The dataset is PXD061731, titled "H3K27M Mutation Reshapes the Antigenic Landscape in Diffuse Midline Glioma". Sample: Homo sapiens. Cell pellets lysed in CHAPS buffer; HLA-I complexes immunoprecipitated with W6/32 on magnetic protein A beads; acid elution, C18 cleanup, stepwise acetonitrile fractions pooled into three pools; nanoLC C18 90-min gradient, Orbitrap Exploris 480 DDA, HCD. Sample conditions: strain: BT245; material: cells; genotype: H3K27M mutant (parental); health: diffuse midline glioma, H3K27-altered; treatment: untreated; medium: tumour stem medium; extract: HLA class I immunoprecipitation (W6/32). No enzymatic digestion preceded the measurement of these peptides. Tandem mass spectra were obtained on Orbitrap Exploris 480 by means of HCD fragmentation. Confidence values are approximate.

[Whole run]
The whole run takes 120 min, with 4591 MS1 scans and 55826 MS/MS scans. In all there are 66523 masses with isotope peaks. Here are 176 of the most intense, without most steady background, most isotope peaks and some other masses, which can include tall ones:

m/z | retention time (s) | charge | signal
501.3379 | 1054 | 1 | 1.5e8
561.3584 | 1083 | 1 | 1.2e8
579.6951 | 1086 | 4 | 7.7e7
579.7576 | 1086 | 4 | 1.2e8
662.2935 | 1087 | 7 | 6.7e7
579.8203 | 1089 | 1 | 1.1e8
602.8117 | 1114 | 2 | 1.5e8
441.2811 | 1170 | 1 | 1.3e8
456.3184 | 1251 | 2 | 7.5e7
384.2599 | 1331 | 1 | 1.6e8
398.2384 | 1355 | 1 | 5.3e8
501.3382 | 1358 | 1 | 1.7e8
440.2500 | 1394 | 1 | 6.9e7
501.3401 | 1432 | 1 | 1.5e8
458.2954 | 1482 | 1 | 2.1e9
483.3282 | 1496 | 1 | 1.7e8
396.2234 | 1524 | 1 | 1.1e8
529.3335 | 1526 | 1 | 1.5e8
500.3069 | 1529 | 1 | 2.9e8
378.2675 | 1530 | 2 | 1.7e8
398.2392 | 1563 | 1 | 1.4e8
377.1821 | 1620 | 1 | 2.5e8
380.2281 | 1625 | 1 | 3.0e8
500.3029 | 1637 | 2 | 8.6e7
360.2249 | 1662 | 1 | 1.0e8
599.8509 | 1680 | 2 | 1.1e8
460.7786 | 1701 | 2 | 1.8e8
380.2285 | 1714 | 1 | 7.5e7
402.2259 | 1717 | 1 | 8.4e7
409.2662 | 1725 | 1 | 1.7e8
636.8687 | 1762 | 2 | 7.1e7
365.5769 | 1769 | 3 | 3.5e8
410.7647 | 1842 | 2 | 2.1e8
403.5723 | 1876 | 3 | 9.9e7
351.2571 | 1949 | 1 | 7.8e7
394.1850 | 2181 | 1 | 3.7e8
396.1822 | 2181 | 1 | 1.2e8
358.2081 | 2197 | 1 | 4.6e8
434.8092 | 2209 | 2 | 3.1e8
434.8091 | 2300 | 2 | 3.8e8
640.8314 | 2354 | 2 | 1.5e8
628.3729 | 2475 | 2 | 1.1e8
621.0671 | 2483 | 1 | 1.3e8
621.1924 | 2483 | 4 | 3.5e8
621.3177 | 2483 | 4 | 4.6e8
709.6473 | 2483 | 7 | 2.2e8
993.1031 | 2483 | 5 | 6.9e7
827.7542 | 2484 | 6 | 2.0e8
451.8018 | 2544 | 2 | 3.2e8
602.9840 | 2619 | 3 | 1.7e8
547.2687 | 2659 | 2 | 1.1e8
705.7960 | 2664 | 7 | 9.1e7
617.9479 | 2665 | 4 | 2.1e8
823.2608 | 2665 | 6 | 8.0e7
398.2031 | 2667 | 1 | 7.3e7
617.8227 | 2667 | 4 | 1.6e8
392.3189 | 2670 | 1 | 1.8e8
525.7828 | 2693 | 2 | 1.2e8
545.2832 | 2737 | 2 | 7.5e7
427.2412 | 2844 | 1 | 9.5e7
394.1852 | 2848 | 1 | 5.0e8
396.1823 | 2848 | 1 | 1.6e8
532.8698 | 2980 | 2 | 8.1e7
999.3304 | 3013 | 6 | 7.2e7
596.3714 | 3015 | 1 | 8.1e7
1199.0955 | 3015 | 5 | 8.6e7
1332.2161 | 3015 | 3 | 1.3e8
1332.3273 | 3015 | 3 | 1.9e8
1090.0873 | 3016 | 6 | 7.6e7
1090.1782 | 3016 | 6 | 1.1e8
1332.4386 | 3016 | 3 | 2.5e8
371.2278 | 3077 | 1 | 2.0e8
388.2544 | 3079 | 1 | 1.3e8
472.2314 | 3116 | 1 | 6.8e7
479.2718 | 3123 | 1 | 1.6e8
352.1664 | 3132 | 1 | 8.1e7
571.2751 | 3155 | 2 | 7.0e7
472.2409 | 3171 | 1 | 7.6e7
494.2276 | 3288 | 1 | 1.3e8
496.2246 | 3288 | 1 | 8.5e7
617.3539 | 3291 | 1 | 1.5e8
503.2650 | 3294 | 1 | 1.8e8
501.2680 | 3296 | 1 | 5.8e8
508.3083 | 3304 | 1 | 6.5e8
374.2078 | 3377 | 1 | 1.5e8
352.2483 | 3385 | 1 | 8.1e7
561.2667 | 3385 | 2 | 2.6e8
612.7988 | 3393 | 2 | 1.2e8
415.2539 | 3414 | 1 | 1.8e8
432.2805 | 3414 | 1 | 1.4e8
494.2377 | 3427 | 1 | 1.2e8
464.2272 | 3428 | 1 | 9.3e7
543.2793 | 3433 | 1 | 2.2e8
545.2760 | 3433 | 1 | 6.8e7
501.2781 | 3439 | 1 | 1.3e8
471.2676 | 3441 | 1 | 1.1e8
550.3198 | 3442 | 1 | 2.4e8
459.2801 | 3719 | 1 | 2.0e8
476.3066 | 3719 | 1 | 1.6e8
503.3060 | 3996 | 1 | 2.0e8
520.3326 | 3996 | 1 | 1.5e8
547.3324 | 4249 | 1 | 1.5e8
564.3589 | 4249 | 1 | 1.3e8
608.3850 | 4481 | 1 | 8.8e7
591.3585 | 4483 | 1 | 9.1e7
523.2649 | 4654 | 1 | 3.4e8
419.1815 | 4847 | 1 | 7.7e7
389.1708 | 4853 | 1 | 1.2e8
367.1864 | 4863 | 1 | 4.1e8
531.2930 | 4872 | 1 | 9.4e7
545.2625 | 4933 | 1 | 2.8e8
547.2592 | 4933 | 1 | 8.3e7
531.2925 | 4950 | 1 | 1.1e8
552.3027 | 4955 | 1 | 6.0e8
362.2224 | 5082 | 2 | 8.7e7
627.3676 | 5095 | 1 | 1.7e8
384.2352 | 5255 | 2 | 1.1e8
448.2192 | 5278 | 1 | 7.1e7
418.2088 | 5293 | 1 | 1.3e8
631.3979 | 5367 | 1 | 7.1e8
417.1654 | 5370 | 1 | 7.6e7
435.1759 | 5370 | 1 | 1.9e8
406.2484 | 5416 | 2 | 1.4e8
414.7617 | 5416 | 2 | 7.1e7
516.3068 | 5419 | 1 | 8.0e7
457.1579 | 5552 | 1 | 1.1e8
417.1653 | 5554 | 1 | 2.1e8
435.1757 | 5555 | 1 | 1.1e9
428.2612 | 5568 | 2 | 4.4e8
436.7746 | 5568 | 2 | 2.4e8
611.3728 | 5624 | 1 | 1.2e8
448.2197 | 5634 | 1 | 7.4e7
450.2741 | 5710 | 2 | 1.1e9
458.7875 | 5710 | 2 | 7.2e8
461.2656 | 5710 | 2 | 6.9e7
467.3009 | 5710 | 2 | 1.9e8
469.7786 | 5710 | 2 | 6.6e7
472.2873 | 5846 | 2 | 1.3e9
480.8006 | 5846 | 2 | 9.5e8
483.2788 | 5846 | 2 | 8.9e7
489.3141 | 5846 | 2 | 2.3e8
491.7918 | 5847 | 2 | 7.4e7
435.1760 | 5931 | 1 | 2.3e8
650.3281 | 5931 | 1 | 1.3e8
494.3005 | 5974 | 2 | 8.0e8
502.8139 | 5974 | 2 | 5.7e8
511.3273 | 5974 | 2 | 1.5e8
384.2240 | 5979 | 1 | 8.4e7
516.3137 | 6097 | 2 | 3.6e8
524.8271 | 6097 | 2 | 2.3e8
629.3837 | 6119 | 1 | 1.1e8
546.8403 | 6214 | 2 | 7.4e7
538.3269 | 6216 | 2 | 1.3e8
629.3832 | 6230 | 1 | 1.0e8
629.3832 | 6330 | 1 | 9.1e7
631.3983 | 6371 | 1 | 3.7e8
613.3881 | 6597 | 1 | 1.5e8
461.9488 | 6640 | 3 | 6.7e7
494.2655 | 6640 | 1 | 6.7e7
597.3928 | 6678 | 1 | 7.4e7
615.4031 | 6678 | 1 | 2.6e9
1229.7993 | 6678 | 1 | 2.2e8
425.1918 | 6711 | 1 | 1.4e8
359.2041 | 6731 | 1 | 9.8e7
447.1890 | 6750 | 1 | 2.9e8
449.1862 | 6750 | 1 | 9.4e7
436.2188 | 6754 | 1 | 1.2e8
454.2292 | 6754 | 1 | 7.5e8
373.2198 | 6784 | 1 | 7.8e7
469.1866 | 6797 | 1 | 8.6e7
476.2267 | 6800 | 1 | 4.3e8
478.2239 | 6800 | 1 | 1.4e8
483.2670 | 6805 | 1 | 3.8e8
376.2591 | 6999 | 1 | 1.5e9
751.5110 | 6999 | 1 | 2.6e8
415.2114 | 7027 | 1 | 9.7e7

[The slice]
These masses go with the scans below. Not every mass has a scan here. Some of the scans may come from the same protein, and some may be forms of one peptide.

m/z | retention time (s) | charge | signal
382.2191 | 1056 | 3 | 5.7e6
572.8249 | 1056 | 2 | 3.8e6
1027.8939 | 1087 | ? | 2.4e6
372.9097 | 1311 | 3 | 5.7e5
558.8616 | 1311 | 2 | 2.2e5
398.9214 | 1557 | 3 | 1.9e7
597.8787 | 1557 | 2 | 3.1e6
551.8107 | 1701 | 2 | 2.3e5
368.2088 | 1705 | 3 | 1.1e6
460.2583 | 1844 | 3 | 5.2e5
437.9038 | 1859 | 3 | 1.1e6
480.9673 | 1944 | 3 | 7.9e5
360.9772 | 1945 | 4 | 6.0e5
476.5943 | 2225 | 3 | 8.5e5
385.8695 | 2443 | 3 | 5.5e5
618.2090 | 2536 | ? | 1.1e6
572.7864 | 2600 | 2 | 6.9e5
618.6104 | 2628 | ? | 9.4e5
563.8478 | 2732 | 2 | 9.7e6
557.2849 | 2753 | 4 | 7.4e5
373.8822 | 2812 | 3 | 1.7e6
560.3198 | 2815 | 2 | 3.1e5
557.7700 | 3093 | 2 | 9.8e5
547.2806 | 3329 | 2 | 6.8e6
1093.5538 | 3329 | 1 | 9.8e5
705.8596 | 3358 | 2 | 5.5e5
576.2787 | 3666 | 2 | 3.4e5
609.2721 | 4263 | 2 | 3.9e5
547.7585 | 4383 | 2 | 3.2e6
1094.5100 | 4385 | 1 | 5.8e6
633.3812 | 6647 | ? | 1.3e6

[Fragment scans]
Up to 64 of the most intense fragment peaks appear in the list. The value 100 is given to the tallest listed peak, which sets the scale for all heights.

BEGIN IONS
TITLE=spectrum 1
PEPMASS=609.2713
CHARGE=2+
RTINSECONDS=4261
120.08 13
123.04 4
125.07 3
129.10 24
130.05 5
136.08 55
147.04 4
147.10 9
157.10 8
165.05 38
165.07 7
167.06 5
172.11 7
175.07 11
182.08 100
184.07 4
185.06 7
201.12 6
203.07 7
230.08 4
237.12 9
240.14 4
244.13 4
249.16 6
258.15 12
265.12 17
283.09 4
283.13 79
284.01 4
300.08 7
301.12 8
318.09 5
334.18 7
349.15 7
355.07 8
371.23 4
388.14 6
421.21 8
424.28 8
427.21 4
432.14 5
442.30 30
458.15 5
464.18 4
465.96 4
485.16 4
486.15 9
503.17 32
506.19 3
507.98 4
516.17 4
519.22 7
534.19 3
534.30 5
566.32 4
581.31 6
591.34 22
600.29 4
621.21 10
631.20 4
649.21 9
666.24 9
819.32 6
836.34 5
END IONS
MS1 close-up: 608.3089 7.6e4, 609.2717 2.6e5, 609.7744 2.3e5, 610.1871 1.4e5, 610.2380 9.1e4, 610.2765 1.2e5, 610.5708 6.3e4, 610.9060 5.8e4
Assignment: DSDNAYIGVTY
Posterior probability: 99%
Protein: Platelet-derived growth factor receptor alpha (PDGFRA, P16234)
Fragment ions: 182.08 -> y1, 283.13 -> y2, 203.07 -> b2, 318.09 -> b3, 432.14 -> b4, 503.17 -> b5, 666.24 -> b6, 836.34 -> b8, 265.12 -> y2-H2O, 421.21 -> y4-H2O, 185.06 -> b2-H2O, 300.08 -> b3-H2O, 485.16 -> b5-H2O, 486.15 -> b5-NH3, 649.21 -> b6-NH3, 819.32 -> b8-NH3, 175.07 -> a2, 129.10 -> internal GV-CO, 157.10 -> internal GV, 201.12 -> internal VT, 230.08 -> internal DN, 240.14 -> internal GVT-H2O, 258.15 -> internal GVT, 301.12 -> internal DNA, 334.18 -> internal YIG, 349.15 -> internal NAY, 388.14 -> internal SDNA, 464.18 -> internal DNAY, 136.08 -> imm Y

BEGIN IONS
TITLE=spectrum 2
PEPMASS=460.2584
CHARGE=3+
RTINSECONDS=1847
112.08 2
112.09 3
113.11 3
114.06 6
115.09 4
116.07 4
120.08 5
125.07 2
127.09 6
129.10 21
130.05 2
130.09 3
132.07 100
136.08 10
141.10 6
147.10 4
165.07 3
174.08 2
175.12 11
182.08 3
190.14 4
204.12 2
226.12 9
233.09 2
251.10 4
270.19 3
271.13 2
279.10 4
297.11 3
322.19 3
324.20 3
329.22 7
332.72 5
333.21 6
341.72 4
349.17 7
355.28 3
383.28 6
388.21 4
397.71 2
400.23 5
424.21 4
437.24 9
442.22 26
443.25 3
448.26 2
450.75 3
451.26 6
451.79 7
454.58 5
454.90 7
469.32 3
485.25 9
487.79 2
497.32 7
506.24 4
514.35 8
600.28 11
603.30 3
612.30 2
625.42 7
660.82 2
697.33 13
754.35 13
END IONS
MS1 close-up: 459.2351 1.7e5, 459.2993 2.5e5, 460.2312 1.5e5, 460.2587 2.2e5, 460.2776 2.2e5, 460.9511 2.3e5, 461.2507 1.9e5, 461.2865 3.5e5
Assignment: RILNKGPDYFR
Posterior probability: 99%
Protein: Protein FAM110B (FAM110B, Q8TC76)
Fragment ions: 175.12 -> y1, 322.19 -> y2, 485.25 -> y3, 600.28 -> y4, 697.33 -> y5, 349.17 -> y5++, 754.35 -> y6, 270.19 -> b2, 383.28 -> b3, 497.32 -> b4, 625.42 -> b5, 341.72 -> b6++, 127.09 -> b2-NH3++, 332.72 -> b6-H2O++, 333.21 -> b6-NH3++, 355.28 -> a3, 454.58 -> prec-NH3+++, 112.09 -> imm R-NH3, 120.08 -> imm F, 136.08 -> imm Y

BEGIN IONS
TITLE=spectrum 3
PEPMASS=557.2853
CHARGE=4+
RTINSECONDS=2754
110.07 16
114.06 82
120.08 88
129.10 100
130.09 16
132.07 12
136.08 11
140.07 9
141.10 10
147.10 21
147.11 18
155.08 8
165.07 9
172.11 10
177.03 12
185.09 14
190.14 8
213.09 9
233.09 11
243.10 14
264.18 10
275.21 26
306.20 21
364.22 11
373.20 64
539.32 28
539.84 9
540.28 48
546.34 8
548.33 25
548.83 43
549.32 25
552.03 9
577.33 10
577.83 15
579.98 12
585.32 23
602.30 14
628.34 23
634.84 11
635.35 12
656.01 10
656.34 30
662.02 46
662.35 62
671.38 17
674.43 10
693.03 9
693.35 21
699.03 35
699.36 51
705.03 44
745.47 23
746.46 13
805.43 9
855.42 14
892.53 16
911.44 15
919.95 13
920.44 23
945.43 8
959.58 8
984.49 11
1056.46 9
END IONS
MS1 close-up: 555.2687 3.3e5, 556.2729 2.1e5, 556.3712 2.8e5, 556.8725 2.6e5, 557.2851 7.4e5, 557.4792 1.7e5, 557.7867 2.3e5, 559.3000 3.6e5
Assignment: (ac)-AETEERSLDNFFAKRDKK
Posterior probability: 99%
Protein: Protein CDV3 homolog (CDV3, Q9UKY7)
Fragment ions: 147.11 -> y1, 275.21 -> y2, 546.34 -> y4, 674.43 -> y5, 745.47 -> y6, 892.53 -> y7, 577.33 -> y9++, 634.84 -> y10++, 585.32 -> y14+++, 628.34 -> y15+++, 662.02 -> y16+++, 705.03 -> y17+++, 114.06 -> b1, 243.10 -> b2, 129.10 -> y1-H2O, 130.09 -> y1-NH3, 1056.46 -> b9-NH3, 120.08 -> imm F, 635.35 -> y10++ iso1, 662.35 -> y16+++ iso1

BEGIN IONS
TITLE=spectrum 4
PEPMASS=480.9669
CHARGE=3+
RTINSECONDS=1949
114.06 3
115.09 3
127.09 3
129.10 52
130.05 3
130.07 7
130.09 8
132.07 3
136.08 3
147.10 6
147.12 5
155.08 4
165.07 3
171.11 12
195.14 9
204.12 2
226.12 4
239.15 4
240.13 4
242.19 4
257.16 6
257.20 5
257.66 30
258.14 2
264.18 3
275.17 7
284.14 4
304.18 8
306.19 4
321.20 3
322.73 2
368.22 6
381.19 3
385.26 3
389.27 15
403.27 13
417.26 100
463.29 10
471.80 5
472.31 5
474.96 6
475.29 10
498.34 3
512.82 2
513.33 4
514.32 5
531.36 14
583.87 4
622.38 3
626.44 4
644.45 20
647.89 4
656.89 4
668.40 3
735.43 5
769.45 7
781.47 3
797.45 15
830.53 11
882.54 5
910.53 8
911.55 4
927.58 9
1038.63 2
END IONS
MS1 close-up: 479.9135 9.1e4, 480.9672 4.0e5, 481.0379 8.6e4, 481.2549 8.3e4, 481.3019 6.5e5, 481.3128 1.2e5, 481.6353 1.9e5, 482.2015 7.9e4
Assignment: RFIPPWLKKQK
Posterior probability: 99%
Protein: Band 4.1-like protein 2 (EPB41L2, O43491)
Fragment ions: 147.12 -> y1, 275.17 -> y2, 403.27 -> y3, 531.36 -> y4, 644.45 -> y5, 322.73 -> y5++, 830.53 -> y6, 927.58 -> y7, 512.82 -> y8++, 304.18 -> b2, 417.26 -> b3, 257.66 -> b4++, 306.19 -> b5++, 797.45 -> b6, 910.53 -> b7, 1038.63 -> b8, 583.87 -> b9++, 647.89 -> b10++, 129.10 -> y1-H2O, 130.09 -> y1-NH3, 257.16 -> y2-H2O, 385.26 -> y3-H2O, 389.27 -> a3, 769.45 -> a6, 882.54 -> a7, 475.29 -> prec-NH3+++, 242.19 -> internal LK, 257.20 -> internal KK, 284.14 -> internal PW, 381.19 -> internal PPW, 498.34 -> internal LKKQ, 781.47 -> internal PWLKKQ

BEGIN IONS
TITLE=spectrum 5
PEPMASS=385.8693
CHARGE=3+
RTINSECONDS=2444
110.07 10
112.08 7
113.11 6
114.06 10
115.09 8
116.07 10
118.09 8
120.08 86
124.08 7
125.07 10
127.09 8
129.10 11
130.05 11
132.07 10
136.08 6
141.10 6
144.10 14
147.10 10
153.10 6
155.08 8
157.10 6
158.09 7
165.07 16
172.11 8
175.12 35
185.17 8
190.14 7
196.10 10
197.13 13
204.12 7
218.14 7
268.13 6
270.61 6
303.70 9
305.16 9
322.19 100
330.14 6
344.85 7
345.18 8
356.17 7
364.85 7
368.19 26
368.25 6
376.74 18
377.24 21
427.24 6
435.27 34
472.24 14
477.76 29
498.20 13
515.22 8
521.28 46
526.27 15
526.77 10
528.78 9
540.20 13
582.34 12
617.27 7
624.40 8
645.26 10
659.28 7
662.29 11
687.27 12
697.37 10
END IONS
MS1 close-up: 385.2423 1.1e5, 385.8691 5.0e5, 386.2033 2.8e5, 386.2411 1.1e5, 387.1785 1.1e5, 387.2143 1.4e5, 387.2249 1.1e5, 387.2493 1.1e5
Assignment: NSTRDFLFR
Posterior probability: 99%
Protein: Zinc finger protein ZIC 1 (ZIC1, Q15915) (or a close relative)
Fragment ions: 175.12 -> y1, 322.19 -> y2, 435.27 -> y3, 218.14 -> y3++, 582.34 -> y4, 697.37 -> y5, 427.24 -> y6++, 477.76 -> y7++, 521.28 -> y8++, 158.09 -> y1-NH3, 305.16 -> y2-NH3, 120.08 -> imm F

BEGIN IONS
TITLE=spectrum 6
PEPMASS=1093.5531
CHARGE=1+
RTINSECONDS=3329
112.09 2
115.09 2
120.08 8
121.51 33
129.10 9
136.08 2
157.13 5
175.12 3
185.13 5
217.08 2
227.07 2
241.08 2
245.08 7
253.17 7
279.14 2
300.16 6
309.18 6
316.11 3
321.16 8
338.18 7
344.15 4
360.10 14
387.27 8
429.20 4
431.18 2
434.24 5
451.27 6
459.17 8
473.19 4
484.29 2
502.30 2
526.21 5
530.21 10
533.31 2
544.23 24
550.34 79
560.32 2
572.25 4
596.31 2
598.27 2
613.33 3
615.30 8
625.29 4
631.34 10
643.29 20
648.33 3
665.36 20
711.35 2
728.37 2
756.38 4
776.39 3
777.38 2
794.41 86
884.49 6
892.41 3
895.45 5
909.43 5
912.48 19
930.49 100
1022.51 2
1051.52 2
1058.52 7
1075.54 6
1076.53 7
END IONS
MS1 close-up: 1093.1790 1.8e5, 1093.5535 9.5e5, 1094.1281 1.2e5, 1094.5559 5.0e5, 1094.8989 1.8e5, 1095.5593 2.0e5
Assignment: AIDEDVLRY
Posterior probability: 99%
Protein: RING-type E3 ubiquitin-protein ligase PPIL2 (PPIL2, Q13356)
Fragment ions: 338.18 -> y2, 451.27 -> y3, 550.34 -> y4, 665.36 -> y5, 794.41 -> y6, 909.43 -> y7, 1022.51 -> y8, 185.13 -> b2, 300.16 -> b3, 429.20 -> b4, 544.23 -> b5, 643.29 -> b6, 756.38 -> b7, 912.48 -> b8, 533.31 -> y4-NH3, 648.33 -> y5-NH3, 776.39 -> y6-H2O, 777.38 -> y6-NH3, 892.41 -> y7-NH3, 526.21 -> b5-H2O, 625.29 -> b6-H2O, 895.45 -> b8-NH3, 157.13 -> a2, 615.30 -> a6, 884.49 -> a8, 1075.54 -> prec-H2O, 1076.53 -> prec-NH3, 217.08 -> internal DE-CO, 227.07 -> internal DE-H2O, 245.08 -> internal DE, 344.15 -> internal EDV, 360.10 -> internal DED, 459.17 -> internal DEDV, 473.19 -> internal IDED, 484.29 -> internal DVLR, 112.09 -> imm R-NH3, 136.08 -> imm Y

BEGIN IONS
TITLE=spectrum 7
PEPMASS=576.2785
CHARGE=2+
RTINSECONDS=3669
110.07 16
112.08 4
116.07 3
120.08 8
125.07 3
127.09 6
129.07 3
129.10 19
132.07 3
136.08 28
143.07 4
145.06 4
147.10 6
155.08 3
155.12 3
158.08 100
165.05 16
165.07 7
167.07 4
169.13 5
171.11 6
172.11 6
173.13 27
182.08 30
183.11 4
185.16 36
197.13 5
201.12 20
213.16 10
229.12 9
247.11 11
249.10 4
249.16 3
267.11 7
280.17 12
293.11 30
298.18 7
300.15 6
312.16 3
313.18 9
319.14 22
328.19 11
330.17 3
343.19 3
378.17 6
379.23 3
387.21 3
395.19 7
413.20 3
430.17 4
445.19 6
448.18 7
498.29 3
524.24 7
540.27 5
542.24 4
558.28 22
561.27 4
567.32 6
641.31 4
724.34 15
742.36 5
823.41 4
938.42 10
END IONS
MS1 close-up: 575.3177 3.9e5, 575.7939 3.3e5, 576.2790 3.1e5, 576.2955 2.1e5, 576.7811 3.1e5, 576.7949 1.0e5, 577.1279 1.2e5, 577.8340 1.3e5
Assignment: TVEDPVTVEY
Posterior probability: 99%
Protein: Proteasome subunit alpha-type 8 (PSMA8, Q8TAA3) (or a close relative)
Fragment ions: 182.08 -> y1, 201.12 -> b2, 330.17 -> b3, 445.19 -> b4, 542.24 -> b5, 641.31 -> b6, 742.36 -> b7, 293.11 -> y2-H2O, 183.11 -> b2-H2O, 312.16 -> b3-H2O, 524.24 -> b5-H2O, 173.13 -> a2, 280.17 -> internal PVT-H2O, 298.18 -> internal PVT, 413.20 -> internal DPVT, 136.08 -> imm Y

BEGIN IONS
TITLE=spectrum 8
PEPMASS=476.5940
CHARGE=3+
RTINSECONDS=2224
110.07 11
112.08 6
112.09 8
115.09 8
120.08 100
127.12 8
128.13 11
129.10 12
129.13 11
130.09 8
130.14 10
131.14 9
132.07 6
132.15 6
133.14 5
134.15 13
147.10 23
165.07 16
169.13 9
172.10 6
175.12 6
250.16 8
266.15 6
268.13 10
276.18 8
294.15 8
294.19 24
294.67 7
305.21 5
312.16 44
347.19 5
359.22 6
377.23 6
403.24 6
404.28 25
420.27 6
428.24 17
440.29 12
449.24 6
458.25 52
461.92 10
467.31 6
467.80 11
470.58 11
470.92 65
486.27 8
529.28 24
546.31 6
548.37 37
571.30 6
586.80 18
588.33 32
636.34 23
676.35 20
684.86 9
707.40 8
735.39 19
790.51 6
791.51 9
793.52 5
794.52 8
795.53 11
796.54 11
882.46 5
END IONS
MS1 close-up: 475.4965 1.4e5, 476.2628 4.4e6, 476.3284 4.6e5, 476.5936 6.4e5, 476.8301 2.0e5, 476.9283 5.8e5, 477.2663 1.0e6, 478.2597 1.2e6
Assignment: RVFQGFFTGRGR
Posterior probability: 99%
Protein: Kinesin-like protein KIF20A (KIF20A, O95235)
Fragment ions: 175.12 -> y1, 546.31 -> y5, 347.19 -> y6++, 449.24 -> y8++, 586.80 -> y10++, 636.34 -> y11++, 403.24 -> b3, 266.15 -> b4++, 588.33 -> b5, 294.67 -> b5++, 735.39 -> b6, 882.46 -> b7, 428.24 -> y4-NH3, 529.28 -> y5-NH3, 676.35 -> y6-NH3, 120.08 -> b2-NH3++, 571.30 -> b5-NH3, 707.40 -> a6, 470.58 -> prec-H2O+++, 470.92 -> prec-NH3+++, 112.09 -> imm R-NH3

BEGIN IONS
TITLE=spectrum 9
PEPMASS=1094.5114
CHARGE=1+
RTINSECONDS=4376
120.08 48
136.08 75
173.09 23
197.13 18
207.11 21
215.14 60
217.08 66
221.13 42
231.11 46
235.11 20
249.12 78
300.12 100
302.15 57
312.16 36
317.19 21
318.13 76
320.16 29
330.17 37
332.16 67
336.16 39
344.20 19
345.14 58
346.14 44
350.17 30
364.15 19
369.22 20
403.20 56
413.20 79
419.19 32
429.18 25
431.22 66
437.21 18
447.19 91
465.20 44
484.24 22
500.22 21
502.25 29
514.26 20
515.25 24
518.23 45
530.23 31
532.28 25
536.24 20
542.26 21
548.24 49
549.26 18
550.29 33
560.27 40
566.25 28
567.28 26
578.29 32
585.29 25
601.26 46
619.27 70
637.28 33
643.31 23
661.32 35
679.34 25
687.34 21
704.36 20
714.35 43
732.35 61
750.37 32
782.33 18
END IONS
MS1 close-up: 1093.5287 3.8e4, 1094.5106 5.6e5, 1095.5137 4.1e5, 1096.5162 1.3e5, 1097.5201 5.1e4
Assignment: LTDTFTAYY
Posterior probability: 99%
Protein: Tubulin polyglutamylase complex subunit 2 (TPGS2, Q68CL5)
Fragment ions: 345.14 -> y2, 215.14 -> b2, 330.17 -> b3, 431.22 -> b4, 578.29 -> b5, 679.34 -> b6, 750.37 -> b7, 413.20 -> b4-H2O, 560.27 -> b5-H2O, 661.32 -> b6-H2O, 732.35 -> b7-H2O, 550.29 -> a5, 300.12 -> internal TDT-H2O, 302.15 -> internal FTA-H2O, 318.13 -> internal TDT, 320.16 -> internal FTA, 332.16 -> internal TFT-H2O, 336.16 -> internal TAY, 350.17 -> internal TFT, 465.20 -> internal TDTF, 120.08 -> imm F, 136.08 -> imm Y

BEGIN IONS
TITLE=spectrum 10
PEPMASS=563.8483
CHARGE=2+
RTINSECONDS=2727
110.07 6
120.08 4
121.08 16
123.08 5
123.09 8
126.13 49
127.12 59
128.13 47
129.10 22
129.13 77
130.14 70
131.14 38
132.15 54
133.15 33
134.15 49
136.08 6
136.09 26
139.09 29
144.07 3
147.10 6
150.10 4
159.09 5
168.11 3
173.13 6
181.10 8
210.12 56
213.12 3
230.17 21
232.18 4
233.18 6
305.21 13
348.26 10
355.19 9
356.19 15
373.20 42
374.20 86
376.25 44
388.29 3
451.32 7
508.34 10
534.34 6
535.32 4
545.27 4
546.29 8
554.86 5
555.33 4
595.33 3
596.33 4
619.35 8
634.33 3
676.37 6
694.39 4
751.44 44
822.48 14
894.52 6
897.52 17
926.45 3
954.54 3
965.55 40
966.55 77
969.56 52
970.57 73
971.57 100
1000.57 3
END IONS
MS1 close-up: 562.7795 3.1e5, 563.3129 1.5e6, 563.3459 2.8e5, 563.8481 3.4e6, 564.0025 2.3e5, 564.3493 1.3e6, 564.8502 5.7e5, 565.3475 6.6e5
Assignment: unidentified

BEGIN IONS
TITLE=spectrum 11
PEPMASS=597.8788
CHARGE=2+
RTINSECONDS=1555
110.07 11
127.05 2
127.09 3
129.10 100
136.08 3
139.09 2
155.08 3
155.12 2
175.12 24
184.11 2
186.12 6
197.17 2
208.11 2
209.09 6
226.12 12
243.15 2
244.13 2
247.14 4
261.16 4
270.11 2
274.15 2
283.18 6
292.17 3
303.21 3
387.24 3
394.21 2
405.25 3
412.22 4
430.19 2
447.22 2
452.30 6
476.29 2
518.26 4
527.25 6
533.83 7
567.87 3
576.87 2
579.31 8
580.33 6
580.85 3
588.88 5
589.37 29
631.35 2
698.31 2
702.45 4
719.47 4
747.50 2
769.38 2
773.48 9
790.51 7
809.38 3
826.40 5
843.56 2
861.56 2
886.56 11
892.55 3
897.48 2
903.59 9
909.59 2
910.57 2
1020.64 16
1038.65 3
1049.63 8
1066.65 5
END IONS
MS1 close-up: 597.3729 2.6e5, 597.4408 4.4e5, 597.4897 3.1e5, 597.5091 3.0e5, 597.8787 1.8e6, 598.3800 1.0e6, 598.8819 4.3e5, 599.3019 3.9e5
Assignment: KYLAFLRKR
Posterior probability: 99%
Protein: Large ribosomal subunit protein uL13 (RPL13A, P40429)
Fragment ions: 175.12 -> y1, 303.21 -> y2, 719.47 -> y5, 790.51 -> y6, 903.59 -> y7, 452.30 -> y7++, 1066.65 -> y8, 533.83 -> y8++, 292.17 -> b2, 405.25 -> b3, 476.29 -> b4, 892.55 -> b7, 1020.64 -> b8, 702.45 -> y5-NH3, 773.48 -> y6-NH3, 886.56 -> y7-NH3, 1049.63 -> y8-NH3, 274.15 -> b2-H2O, 387.24 -> b3-H2O, 588.88 -> prec-H2O++, 589.37 -> prec-NH3++, 136.08 -> imm Y

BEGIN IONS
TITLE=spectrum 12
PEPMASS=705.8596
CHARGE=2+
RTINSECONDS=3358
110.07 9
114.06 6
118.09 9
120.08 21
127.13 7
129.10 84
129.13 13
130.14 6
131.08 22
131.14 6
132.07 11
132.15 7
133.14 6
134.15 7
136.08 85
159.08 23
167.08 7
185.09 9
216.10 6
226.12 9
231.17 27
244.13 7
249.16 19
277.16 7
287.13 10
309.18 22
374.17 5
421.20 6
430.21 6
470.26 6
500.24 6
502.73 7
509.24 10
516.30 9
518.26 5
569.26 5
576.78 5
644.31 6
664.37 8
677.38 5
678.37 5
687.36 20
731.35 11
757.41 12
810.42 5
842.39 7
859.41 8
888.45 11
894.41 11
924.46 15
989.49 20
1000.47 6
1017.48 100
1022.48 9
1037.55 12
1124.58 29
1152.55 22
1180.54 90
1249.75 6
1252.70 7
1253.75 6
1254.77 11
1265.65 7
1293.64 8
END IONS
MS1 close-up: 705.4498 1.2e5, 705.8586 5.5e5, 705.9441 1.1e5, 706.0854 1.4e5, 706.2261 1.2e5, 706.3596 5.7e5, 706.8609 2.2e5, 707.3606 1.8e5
Assignment: SAQSLNRMEYIV
Posterior probability: 99%
Protein: Protein jagged-1 (JAG1, P78504)
Fragment ions: 118.09 -> y1, 231.17 -> y2, 810.42 -> y6, 924.46 -> y7, 1037.55 -> y8, 1124.58 -> y9, 159.08 -> b2, 287.13 -> b3, 374.17 -> b4, 888.45 -> b8, 1017.48 -> b9, 509.24 -> b9++, 1180.54 -> b10, 1293.64 -> b11, 500.24 -> b9-H2O++, 131.08 -> a2, 989.49 -> a9, 1152.55 -> a10, 216.10 -> internal QS, 249.16 -> internal YI-CO, 277.16 -> internal YI, 136.08 -> imm Y

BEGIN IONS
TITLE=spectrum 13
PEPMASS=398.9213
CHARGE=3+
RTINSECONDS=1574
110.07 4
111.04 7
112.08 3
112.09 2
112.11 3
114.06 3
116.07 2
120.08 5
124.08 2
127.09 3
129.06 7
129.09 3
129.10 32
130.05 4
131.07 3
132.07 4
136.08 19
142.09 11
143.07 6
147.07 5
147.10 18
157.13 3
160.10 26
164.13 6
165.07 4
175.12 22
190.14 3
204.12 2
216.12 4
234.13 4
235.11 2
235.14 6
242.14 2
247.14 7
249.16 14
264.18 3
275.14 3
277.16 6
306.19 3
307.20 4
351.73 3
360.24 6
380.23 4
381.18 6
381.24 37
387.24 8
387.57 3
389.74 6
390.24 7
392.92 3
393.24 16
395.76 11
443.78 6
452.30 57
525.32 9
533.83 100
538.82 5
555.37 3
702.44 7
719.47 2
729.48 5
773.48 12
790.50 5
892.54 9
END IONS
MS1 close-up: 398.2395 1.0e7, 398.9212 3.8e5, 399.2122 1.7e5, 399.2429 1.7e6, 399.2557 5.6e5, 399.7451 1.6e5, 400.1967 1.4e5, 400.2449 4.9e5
Same neutral mass as scan 11, at another charge and at about the same time. Shared peaks include that scan's b7, y1, y5, y6, y7++ and y8++.
Assignment: KYLAFLRKR
Posterior probability: 99%
Protein: Large ribosomal subunit protein uL13 (RPL13A, P40429)
Fragment ions: 175.12 -> y1, 719.47 -> y5, 360.24 -> y5++, 790.50 -> y6, 395.76 -> y6++, 452.30 -> y7++, 533.83 -> y8++, 892.54 -> b7, 555.37 -> y4-NH3, 702.44 -> y5-NH3, 351.73 -> y5-NH3++, 773.48 -> y6-NH3, 443.78 -> y7-NH3++, 525.32 -> y8-NH3++, 275.14 -> b2-NH3, 387.24 -> b3-H2O, 392.92 -> prec-H2O+++, 393.24 -> prec-NH3+++, 249.16 -> internal YL-CO, 277.16 -> internal YL, 112.09 -> imm R-NH3, 120.08 -> imm F, 136.08 -> imm Y

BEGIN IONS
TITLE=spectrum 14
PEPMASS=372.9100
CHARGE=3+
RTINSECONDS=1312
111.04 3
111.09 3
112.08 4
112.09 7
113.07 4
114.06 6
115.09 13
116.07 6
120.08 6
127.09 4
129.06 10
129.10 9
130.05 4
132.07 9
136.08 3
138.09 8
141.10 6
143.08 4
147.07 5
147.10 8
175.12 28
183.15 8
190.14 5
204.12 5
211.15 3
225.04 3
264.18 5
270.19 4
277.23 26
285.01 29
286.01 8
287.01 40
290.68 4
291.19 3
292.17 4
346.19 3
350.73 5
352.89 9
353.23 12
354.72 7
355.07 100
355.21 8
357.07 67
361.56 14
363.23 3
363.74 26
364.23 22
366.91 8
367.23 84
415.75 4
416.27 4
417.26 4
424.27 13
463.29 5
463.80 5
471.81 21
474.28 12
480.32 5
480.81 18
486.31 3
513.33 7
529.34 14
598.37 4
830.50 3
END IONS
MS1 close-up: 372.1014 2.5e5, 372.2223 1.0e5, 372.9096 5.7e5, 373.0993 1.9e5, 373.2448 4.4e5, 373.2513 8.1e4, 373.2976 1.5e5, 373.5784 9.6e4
Assignment: RLFGIRAKR
Posterior probability: 99%
Protein: Large ribosomal subunit protein eL13 (RPL13, P26373)
Fragment ions: 175.12 -> y1, 350.73 -> y6++, 424.27 -> y7++, 480.81 -> y8++, 270.19 -> b2, 417.26 -> b3, 474.28 -> b4, 471.81 -> b8++, 513.33 -> y4-NH3, 830.50 -> y7-NH3, 415.75 -> y7-NH3++, 127.09 -> b2-NH3++, 363.23 -> b6-H2O++, 463.29 -> b8-NH3++, 366.91 -> prec-H2O+++, 367.23 -> prec-NH3+++, 112.09 -> imm R-NH3, 120.08 -> imm F, 463.80 -> b8-NH3++ iso1

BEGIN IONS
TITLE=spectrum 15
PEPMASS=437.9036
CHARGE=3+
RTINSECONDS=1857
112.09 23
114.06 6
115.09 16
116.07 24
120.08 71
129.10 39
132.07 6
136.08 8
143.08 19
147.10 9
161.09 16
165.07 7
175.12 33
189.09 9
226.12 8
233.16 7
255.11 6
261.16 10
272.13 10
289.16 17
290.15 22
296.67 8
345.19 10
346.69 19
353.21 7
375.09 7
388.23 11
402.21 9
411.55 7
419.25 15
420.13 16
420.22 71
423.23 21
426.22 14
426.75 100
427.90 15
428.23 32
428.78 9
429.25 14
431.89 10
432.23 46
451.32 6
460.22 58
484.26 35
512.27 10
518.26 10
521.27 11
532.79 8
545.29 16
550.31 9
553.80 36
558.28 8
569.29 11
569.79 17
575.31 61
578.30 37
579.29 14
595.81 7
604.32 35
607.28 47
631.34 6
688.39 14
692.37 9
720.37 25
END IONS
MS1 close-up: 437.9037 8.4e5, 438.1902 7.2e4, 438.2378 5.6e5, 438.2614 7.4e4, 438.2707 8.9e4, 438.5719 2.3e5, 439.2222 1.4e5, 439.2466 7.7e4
Assignment: STRDFLFRNR
Posterior probability: 99%
Protein: Zinc finger protein ZIC 1 (ZIC1, Q15915)
Fragment ions: 175.12 -> y1, 289.16 -> y2, 296.67 -> y4++, 353.21 -> y5++, 426.75 -> y6++, 484.26 -> y7++, 189.09 -> b2, 345.19 -> b3, 460.22 -> b4, 607.28 -> b5, 720.37 -> b6, 512.27 -> b8++, 569.29 -> b9++, 272.13 -> y2-NH3, 428.23 -> y3-NH3, 575.31 -> y4-NH3, 688.39 -> y5-NH3, 553.80 -> y8-NH3++, 604.32 -> y9-NH3++, 161.09 -> a2, 579.29 -> a5, 692.37 -> a6, 432.23 -> prec-NH3+++, 112.09 -> imm R-NH3, 120.08 -> imm F

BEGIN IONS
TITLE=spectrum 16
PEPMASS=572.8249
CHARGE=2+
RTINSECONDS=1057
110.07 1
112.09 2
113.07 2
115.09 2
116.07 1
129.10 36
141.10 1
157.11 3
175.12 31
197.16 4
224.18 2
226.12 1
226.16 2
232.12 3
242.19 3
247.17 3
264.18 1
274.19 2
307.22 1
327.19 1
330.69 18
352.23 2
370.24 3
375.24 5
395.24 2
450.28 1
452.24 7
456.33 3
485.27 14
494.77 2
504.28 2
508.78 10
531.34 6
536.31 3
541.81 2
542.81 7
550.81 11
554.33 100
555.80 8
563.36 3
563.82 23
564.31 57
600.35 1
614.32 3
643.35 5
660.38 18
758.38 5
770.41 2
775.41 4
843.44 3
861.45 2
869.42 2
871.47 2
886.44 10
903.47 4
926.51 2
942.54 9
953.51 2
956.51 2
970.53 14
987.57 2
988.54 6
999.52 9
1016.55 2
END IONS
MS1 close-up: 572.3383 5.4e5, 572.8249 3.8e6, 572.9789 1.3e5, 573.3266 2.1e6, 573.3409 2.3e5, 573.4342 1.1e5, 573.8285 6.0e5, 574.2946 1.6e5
Assignment: KLQDERTVR
Posterior probability: 99%
Protein: Proteasome subunit alpha-type 8 (PSMA8, Q8TAA3) (or a close relative)
Fragment ions: 175.12 -> y1, 274.19 -> y2, 375.24 -> y3, 531.34 -> y4, 660.38 -> y5, 330.69 -> y5++, 775.41 -> y6, 903.47 -> y7, 452.24 -> y7++, 1016.55 -> y8, 508.78 -> y8++, 242.19 -> b2, 370.24 -> b3, 485.27 -> b4, 614.32 -> b5, 770.41 -> b6, 871.47 -> b7, 970.53 -> b8, 157.11 -> y1-H2O, 643.35 -> y5-NH3, 758.38 -> y6-NH3, 886.44 -> y7-NH3, 999.52 -> y8-NH3, 224.18 -> b2-H2O, 352.23 -> b3-H2O, 953.51 -> b8-NH3, 942.54 -> a8, 563.82 -> prec-H2O++, 564.31 -> prec-NH3++, 112.09 -> imm R-NH3

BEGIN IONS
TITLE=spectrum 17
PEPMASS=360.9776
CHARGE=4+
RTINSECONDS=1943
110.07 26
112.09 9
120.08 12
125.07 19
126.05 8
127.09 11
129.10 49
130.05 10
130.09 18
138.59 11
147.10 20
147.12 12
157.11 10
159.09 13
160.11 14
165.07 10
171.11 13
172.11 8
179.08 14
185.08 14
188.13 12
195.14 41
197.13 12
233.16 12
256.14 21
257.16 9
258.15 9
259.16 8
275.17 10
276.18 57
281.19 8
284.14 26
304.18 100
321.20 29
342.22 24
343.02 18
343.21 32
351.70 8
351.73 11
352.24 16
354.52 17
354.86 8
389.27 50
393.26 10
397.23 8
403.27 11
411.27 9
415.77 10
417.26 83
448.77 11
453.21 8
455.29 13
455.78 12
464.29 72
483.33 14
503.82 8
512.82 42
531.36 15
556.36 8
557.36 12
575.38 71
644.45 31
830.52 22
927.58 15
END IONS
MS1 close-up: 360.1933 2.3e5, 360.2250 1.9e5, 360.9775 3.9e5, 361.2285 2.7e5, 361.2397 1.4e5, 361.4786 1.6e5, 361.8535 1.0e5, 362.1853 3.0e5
The same neutral mass as scan 4, in a different charge state and at about the same time. Shared peaks include that scan's y1, y2, y3, y4, y5, y6, y7 and y8++.
Assignment: RFIPPWLKKQK
Posterior probability: 99%
Protein: Band 4.1-like protein 2 (EPB41L2, O43491)
Fragment ions: 147.12 -> y1, 275.17 -> y2, 403.27 -> y3, 531.36 -> y4, 644.45 -> y5, 830.52 -> y6, 415.77 -> y6++, 927.58 -> y7, 464.29 -> y7++, 512.82 -> y8++, 342.22 -> y8+++, 304.18 -> b2, 417.26 -> b3, 129.10 -> y1-H2O, 130.09 -> y1-NH3, 257.16 -> y2-H2O, 258.15 -> y2-NH3, 455.78 -> y7-NH3++, 276.18 -> a2, 389.27 -> a3, 256.14 -> internal PW-CO, 284.14 -> internal PW, 397.23 -> internal PWL, 556.36 -> internal WLKK, 112.09 -> imm R-NH3, 120.08 -> imm F, 159.09 -> imm W

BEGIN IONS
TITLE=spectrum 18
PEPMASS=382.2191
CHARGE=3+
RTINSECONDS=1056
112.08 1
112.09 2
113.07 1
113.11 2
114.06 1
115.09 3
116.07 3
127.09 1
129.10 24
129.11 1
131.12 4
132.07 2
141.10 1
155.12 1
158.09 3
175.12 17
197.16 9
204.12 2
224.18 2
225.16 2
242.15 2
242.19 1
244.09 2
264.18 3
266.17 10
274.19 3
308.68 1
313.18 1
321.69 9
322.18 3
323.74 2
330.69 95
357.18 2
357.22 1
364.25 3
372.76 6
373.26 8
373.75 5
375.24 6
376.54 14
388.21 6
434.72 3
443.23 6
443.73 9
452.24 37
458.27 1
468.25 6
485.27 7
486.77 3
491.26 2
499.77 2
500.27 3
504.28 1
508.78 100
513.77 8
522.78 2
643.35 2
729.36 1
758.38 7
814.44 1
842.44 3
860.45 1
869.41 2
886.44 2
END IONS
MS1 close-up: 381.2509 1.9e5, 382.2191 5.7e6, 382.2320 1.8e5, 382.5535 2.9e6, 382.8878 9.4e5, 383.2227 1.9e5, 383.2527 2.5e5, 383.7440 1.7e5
Same neutral mass as scan 16, at another charge and at about the same time. The peaks in common include scan 16's b2, b4, y1, y2, y3, y5++, y7++ and y8++.
Assignment: KLQDERTVR
Posterior probability: 99%
Protein: Proteasome subunit alpha-type 8 (PSMA8, Q8TAA3) (or a close relative)
Fragment ions: 175.12 -> y1, 274.19 -> y2, 375.24 -> y3, 266.17 -> y4++, 330.69 -> y5++, 388.21 -> y6++, 452.24 -> y7++, 508.78 -> y8++, 242.19 -> b2, 485.27 -> b4, 158.09 -> y1-NH3, 357.22 -> y3-H2O, 643.35 -> y5-NH3, 321.69 -> y5-H2O++, 322.18 -> y5-NH3++, 758.38 -> y6-NH3, 886.44 -> y7-NH3, 443.23 -> y7-H2O++, 443.73 -> y7-NH3++, 500.27 -> y8-NH3++, 224.18 -> b2-H2O, 225.16 -> b2-NH3, 468.25 -> b4-NH3, 376.54 -> prec-NH3+++, 242.15 -> internal LQ, 244.09 -> internal QD, 357.18 -> internal LQD, 112.09 -> imm R-NH3, 129.11 -> imm R

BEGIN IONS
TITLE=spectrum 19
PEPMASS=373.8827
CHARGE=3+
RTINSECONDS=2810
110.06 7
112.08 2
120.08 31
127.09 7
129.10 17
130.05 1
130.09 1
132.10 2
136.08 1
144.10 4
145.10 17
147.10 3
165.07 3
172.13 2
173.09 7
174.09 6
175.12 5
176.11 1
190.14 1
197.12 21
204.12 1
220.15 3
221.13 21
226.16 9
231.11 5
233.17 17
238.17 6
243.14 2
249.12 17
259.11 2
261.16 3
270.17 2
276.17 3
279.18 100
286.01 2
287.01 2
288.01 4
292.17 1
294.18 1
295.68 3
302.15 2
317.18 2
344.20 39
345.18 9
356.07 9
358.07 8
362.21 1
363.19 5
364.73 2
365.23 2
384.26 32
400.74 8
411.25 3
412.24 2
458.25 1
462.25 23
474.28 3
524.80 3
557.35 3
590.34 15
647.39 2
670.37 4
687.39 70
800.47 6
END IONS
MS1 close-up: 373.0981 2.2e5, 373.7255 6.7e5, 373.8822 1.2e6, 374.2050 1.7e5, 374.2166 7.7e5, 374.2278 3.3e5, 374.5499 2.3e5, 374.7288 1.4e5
Assignment: ATFLPKWTR
Posterior probability: 99%
Protein: Sterol 26-hydroxylase, mitochondrial (CYP27A1, Q02318)
Fragment ions: 175.12 -> y1, 276.17 -> y2, 462.25 -> y3, 590.34 -> y4, 295.68 -> y4++, 687.39 -> y5, 344.20 -> y5++, 800.47 -> y6, 400.74 -> y6++, 474.28 -> y7++, 524.80 -> y8++, 173.09 -> b2, 670.37 -> y5-NH3, 302.15 -> b3-H2O, 145.10 -> a2, 362.21 -> internal TFL, 412.24 -> internal PKW, 120.08 -> imm F

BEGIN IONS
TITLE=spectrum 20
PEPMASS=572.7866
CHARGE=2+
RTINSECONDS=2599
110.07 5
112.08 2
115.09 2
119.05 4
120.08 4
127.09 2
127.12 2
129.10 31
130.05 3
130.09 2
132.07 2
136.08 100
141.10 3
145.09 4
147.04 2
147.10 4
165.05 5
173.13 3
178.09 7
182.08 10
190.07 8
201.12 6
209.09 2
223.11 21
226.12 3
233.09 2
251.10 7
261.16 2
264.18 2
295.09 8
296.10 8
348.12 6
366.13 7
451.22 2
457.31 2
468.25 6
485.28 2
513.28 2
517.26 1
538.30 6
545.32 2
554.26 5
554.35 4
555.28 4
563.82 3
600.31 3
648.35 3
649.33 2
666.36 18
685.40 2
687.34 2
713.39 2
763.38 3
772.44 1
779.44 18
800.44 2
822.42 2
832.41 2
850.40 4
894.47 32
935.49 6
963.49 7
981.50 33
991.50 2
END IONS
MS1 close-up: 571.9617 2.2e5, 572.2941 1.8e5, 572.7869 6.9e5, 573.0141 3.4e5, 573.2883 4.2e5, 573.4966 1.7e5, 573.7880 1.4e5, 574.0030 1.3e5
Assignment: YSDIQRSLY
Posterior probability: 99%
Protein: Platelet-derived growth factor receptor alpha (PDGFRA, P16234)
Fragment ions: 182.08 -> y1, 538.30 -> y4, 666.36 -> y5, 779.44 -> y6, 894.47 -> y7, 981.50 -> y8, 251.10 -> b2, 366.13 -> b3, 763.38 -> b6, 963.49 -> b8, 648.35 -> y5-H2O, 649.33 -> y5-NH3, 233.09 -> b2-H2O, 348.12 -> b3-H2O, 223.11 -> a2, 935.49 -> a8, 173.13 -> internal SL-CO, 201.12 -> internal SL, 485.28 -> internal IQRS, 513.28 -> internal DIQR, 136.08 -> imm Y

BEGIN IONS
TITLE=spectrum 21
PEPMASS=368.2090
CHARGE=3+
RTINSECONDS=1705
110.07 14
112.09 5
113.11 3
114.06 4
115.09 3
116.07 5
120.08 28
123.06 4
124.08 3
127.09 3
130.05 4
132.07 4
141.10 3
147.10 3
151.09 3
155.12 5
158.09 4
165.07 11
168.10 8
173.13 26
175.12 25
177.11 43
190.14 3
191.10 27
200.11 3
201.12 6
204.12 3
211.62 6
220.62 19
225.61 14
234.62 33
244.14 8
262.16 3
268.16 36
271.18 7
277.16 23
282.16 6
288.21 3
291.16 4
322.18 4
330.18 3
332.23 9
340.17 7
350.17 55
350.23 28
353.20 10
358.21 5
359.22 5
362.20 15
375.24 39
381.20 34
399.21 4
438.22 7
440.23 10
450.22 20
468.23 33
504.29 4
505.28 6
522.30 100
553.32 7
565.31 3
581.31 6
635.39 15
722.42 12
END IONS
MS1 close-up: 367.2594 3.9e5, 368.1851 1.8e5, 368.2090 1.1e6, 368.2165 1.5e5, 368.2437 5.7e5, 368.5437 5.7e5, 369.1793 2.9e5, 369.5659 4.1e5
Assignment: RSHSIFSIR
Posterior probability: 99%
Protein: Kinesin-like protein KIF20A (KIF20A, O95235)
Fragment ions: 175.12 -> y1, 288.21 -> y2, 375.24 -> y3, 522.30 -> y4, 635.39 -> y5, 722.42 -> y6, 244.14 -> b2, 381.20 -> b3, 191.10 -> b3++, 468.23 -> b4, 234.62 -> b4++, 581.31 -> b5, 291.16 -> b5++, 158.09 -> y1-NH3, 271.18 -> y2-NH3, 358.21 -> y3-NH3, 504.29 -> y4-H2O, 505.28 -> y4-NH3, 450.22 -> b4-H2O, 225.61 -> b4-H2O++, 282.16 -> b5-H2O++, 399.21 -> b7-H2O++, 353.20 -> a3, 440.23 -> a4, 553.32 -> a5, 362.20 -> prec-H2O+++, 173.13 -> internal SI-CO, 201.12 -> internal SI, 110.07 -> imm H, 112.09 -> imm R-NH3, 120.08 -> imm F

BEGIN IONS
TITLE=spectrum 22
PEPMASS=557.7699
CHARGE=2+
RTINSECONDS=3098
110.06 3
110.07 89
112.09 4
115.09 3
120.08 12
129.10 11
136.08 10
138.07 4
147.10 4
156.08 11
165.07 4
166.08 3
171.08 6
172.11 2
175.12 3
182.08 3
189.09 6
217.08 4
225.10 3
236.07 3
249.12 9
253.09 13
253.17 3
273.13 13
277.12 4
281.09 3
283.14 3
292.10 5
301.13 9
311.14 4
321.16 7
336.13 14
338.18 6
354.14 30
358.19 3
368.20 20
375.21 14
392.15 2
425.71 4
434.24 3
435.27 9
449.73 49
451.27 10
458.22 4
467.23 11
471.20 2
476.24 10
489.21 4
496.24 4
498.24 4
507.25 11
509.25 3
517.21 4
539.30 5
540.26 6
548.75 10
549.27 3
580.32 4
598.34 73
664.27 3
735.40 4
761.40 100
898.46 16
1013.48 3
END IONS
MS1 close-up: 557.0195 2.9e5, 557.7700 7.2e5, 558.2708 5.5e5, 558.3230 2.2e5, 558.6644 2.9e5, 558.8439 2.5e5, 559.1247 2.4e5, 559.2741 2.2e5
Assignment: TDHYFLRY
Posterior probability: 99%
Protein: GPI-anchor transamidase component PIGT (PIGT, Q969N2)
Fragment ions: 182.08 -> y1, 338.18 -> y2, 451.27 -> y3, 598.34 -> y4, 761.40 -> y5, 898.46 -> y6, 449.73 -> y6++, 1013.48 -> y7, 507.25 -> y7++, 217.08 -> b2, 354.14 -> b3, 517.21 -> b4, 664.27 -> b5, 467.23 -> b7++, 321.16 -> y2-NH3, 434.24 -> y3-NH3, 580.32 -> y4-H2O, 498.24 -> y7-H2O++, 336.13 -> b3-H2O, 458.22 -> b7-H2O++, 189.09 -> a2, 489.21 -> a4, 225.10 -> internal DH-CO, 253.09 -> internal DH, 273.13 -> internal HY-CO, 283.14 -> internal YF-CO, 301.13 -> internal HY, 311.14 -> internal YF, 110.07 -> imm H, 112.09 -> imm R-NH3, 120.08 -> imm F, 136.08 -> imm Y

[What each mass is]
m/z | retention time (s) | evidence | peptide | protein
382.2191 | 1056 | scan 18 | KLQDERTVR | PSMA8 (or a close relative)
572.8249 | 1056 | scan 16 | KLQDERTVR | PSMA8 (or a close relative)
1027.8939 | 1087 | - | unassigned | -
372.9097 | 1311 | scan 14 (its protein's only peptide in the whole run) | RLFGIRAKR | RPL13 (rests on one peptide)
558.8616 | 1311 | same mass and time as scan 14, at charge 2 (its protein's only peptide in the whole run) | RLFGIRAKR | RPL13 (rests on one peptide)
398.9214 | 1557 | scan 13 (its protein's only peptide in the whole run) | KYLAFLRKR | RPL13A (rests on one peptide)
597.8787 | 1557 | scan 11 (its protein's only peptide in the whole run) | KYLAFLRKR | RPL13A (rests on one peptide)
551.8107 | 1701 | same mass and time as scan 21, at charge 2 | RSHSIFSIR | KIF20A
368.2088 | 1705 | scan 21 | RSHSIFSIR | KIF20A
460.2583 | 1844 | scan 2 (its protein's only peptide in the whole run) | RILNKGPDYFR | FAM110B (rests on one peptide)
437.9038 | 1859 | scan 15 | STRDFLFRNR | ZIC1
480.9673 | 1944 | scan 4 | RFIPPWLKKQK | EPB41L2
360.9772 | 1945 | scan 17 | RFIPPWLKKQK | EPB41L2
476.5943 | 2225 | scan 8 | RVFQGFFTGRGR | KIF20A
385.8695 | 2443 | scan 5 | NSTRDFLFR | ZIC1 (or a close relative)
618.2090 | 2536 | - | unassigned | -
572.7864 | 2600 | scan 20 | YSDIQRSLY | PDGFRA
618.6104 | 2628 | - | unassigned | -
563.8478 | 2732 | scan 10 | unassigned | -
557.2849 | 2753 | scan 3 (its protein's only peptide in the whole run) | (ac)-AETEERSLDNFFAKRDKK | CDV3 (rests on one peptide)
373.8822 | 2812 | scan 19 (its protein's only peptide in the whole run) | ATFLPKWTR | CYP27A1 (rests on one peptide)
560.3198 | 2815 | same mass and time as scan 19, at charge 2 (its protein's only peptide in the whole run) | ATFLPKWTR | CYP27A1 (rests on one peptide)
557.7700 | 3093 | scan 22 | TDHYFLRY | PIGT
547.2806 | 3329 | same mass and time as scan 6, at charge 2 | AIDEDVLRY | PPIL2
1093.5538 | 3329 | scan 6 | AIDEDVLRY | PPIL2
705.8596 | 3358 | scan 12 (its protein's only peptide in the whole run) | SAQSLNRMEYIV | JAG1 (rests on one peptide)
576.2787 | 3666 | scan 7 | TVEDPVTVEY | PSMA8 (or a close relative)
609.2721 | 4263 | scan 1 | DSDNAYIGVTY | PDGFRA
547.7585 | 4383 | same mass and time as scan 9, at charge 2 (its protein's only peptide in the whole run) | LTDTFTAYY | TPGS2 (rests on one peptide)
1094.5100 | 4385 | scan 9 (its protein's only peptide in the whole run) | LTDTFTAYY | TPGS2 (rests on one peptide)
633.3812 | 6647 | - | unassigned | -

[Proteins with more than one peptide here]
- Scans 1 and 20: 2 peptides of Platelet-derived growth factor receptor alpha (PDGFRA, P16234). These scans cover residues 754-762 and 983-993 of its 1089 residues.
- Scans 5 and 15: 2 peptides of Zinc finger protein ZIC 1 (ZIC1, Q15915). These scans cover residues 95-105 of its 447 residues. 1 of the peptides could also come from a close relative.
- Scans 7, 16 and 18: 2 peptides of Proteasome subunit alpha-type 8 (PSMA8, Q8TAA3). These scans cover residues 54-62 and 105-114 of its 256 residues. Each could also come from a close relative.
- Scans 8 and 21: 2 peptides of Kinesin-like protein KIF20A (KIF20A, O95235). These scans cover residues 379-387 and 466-477 of its 890 residues.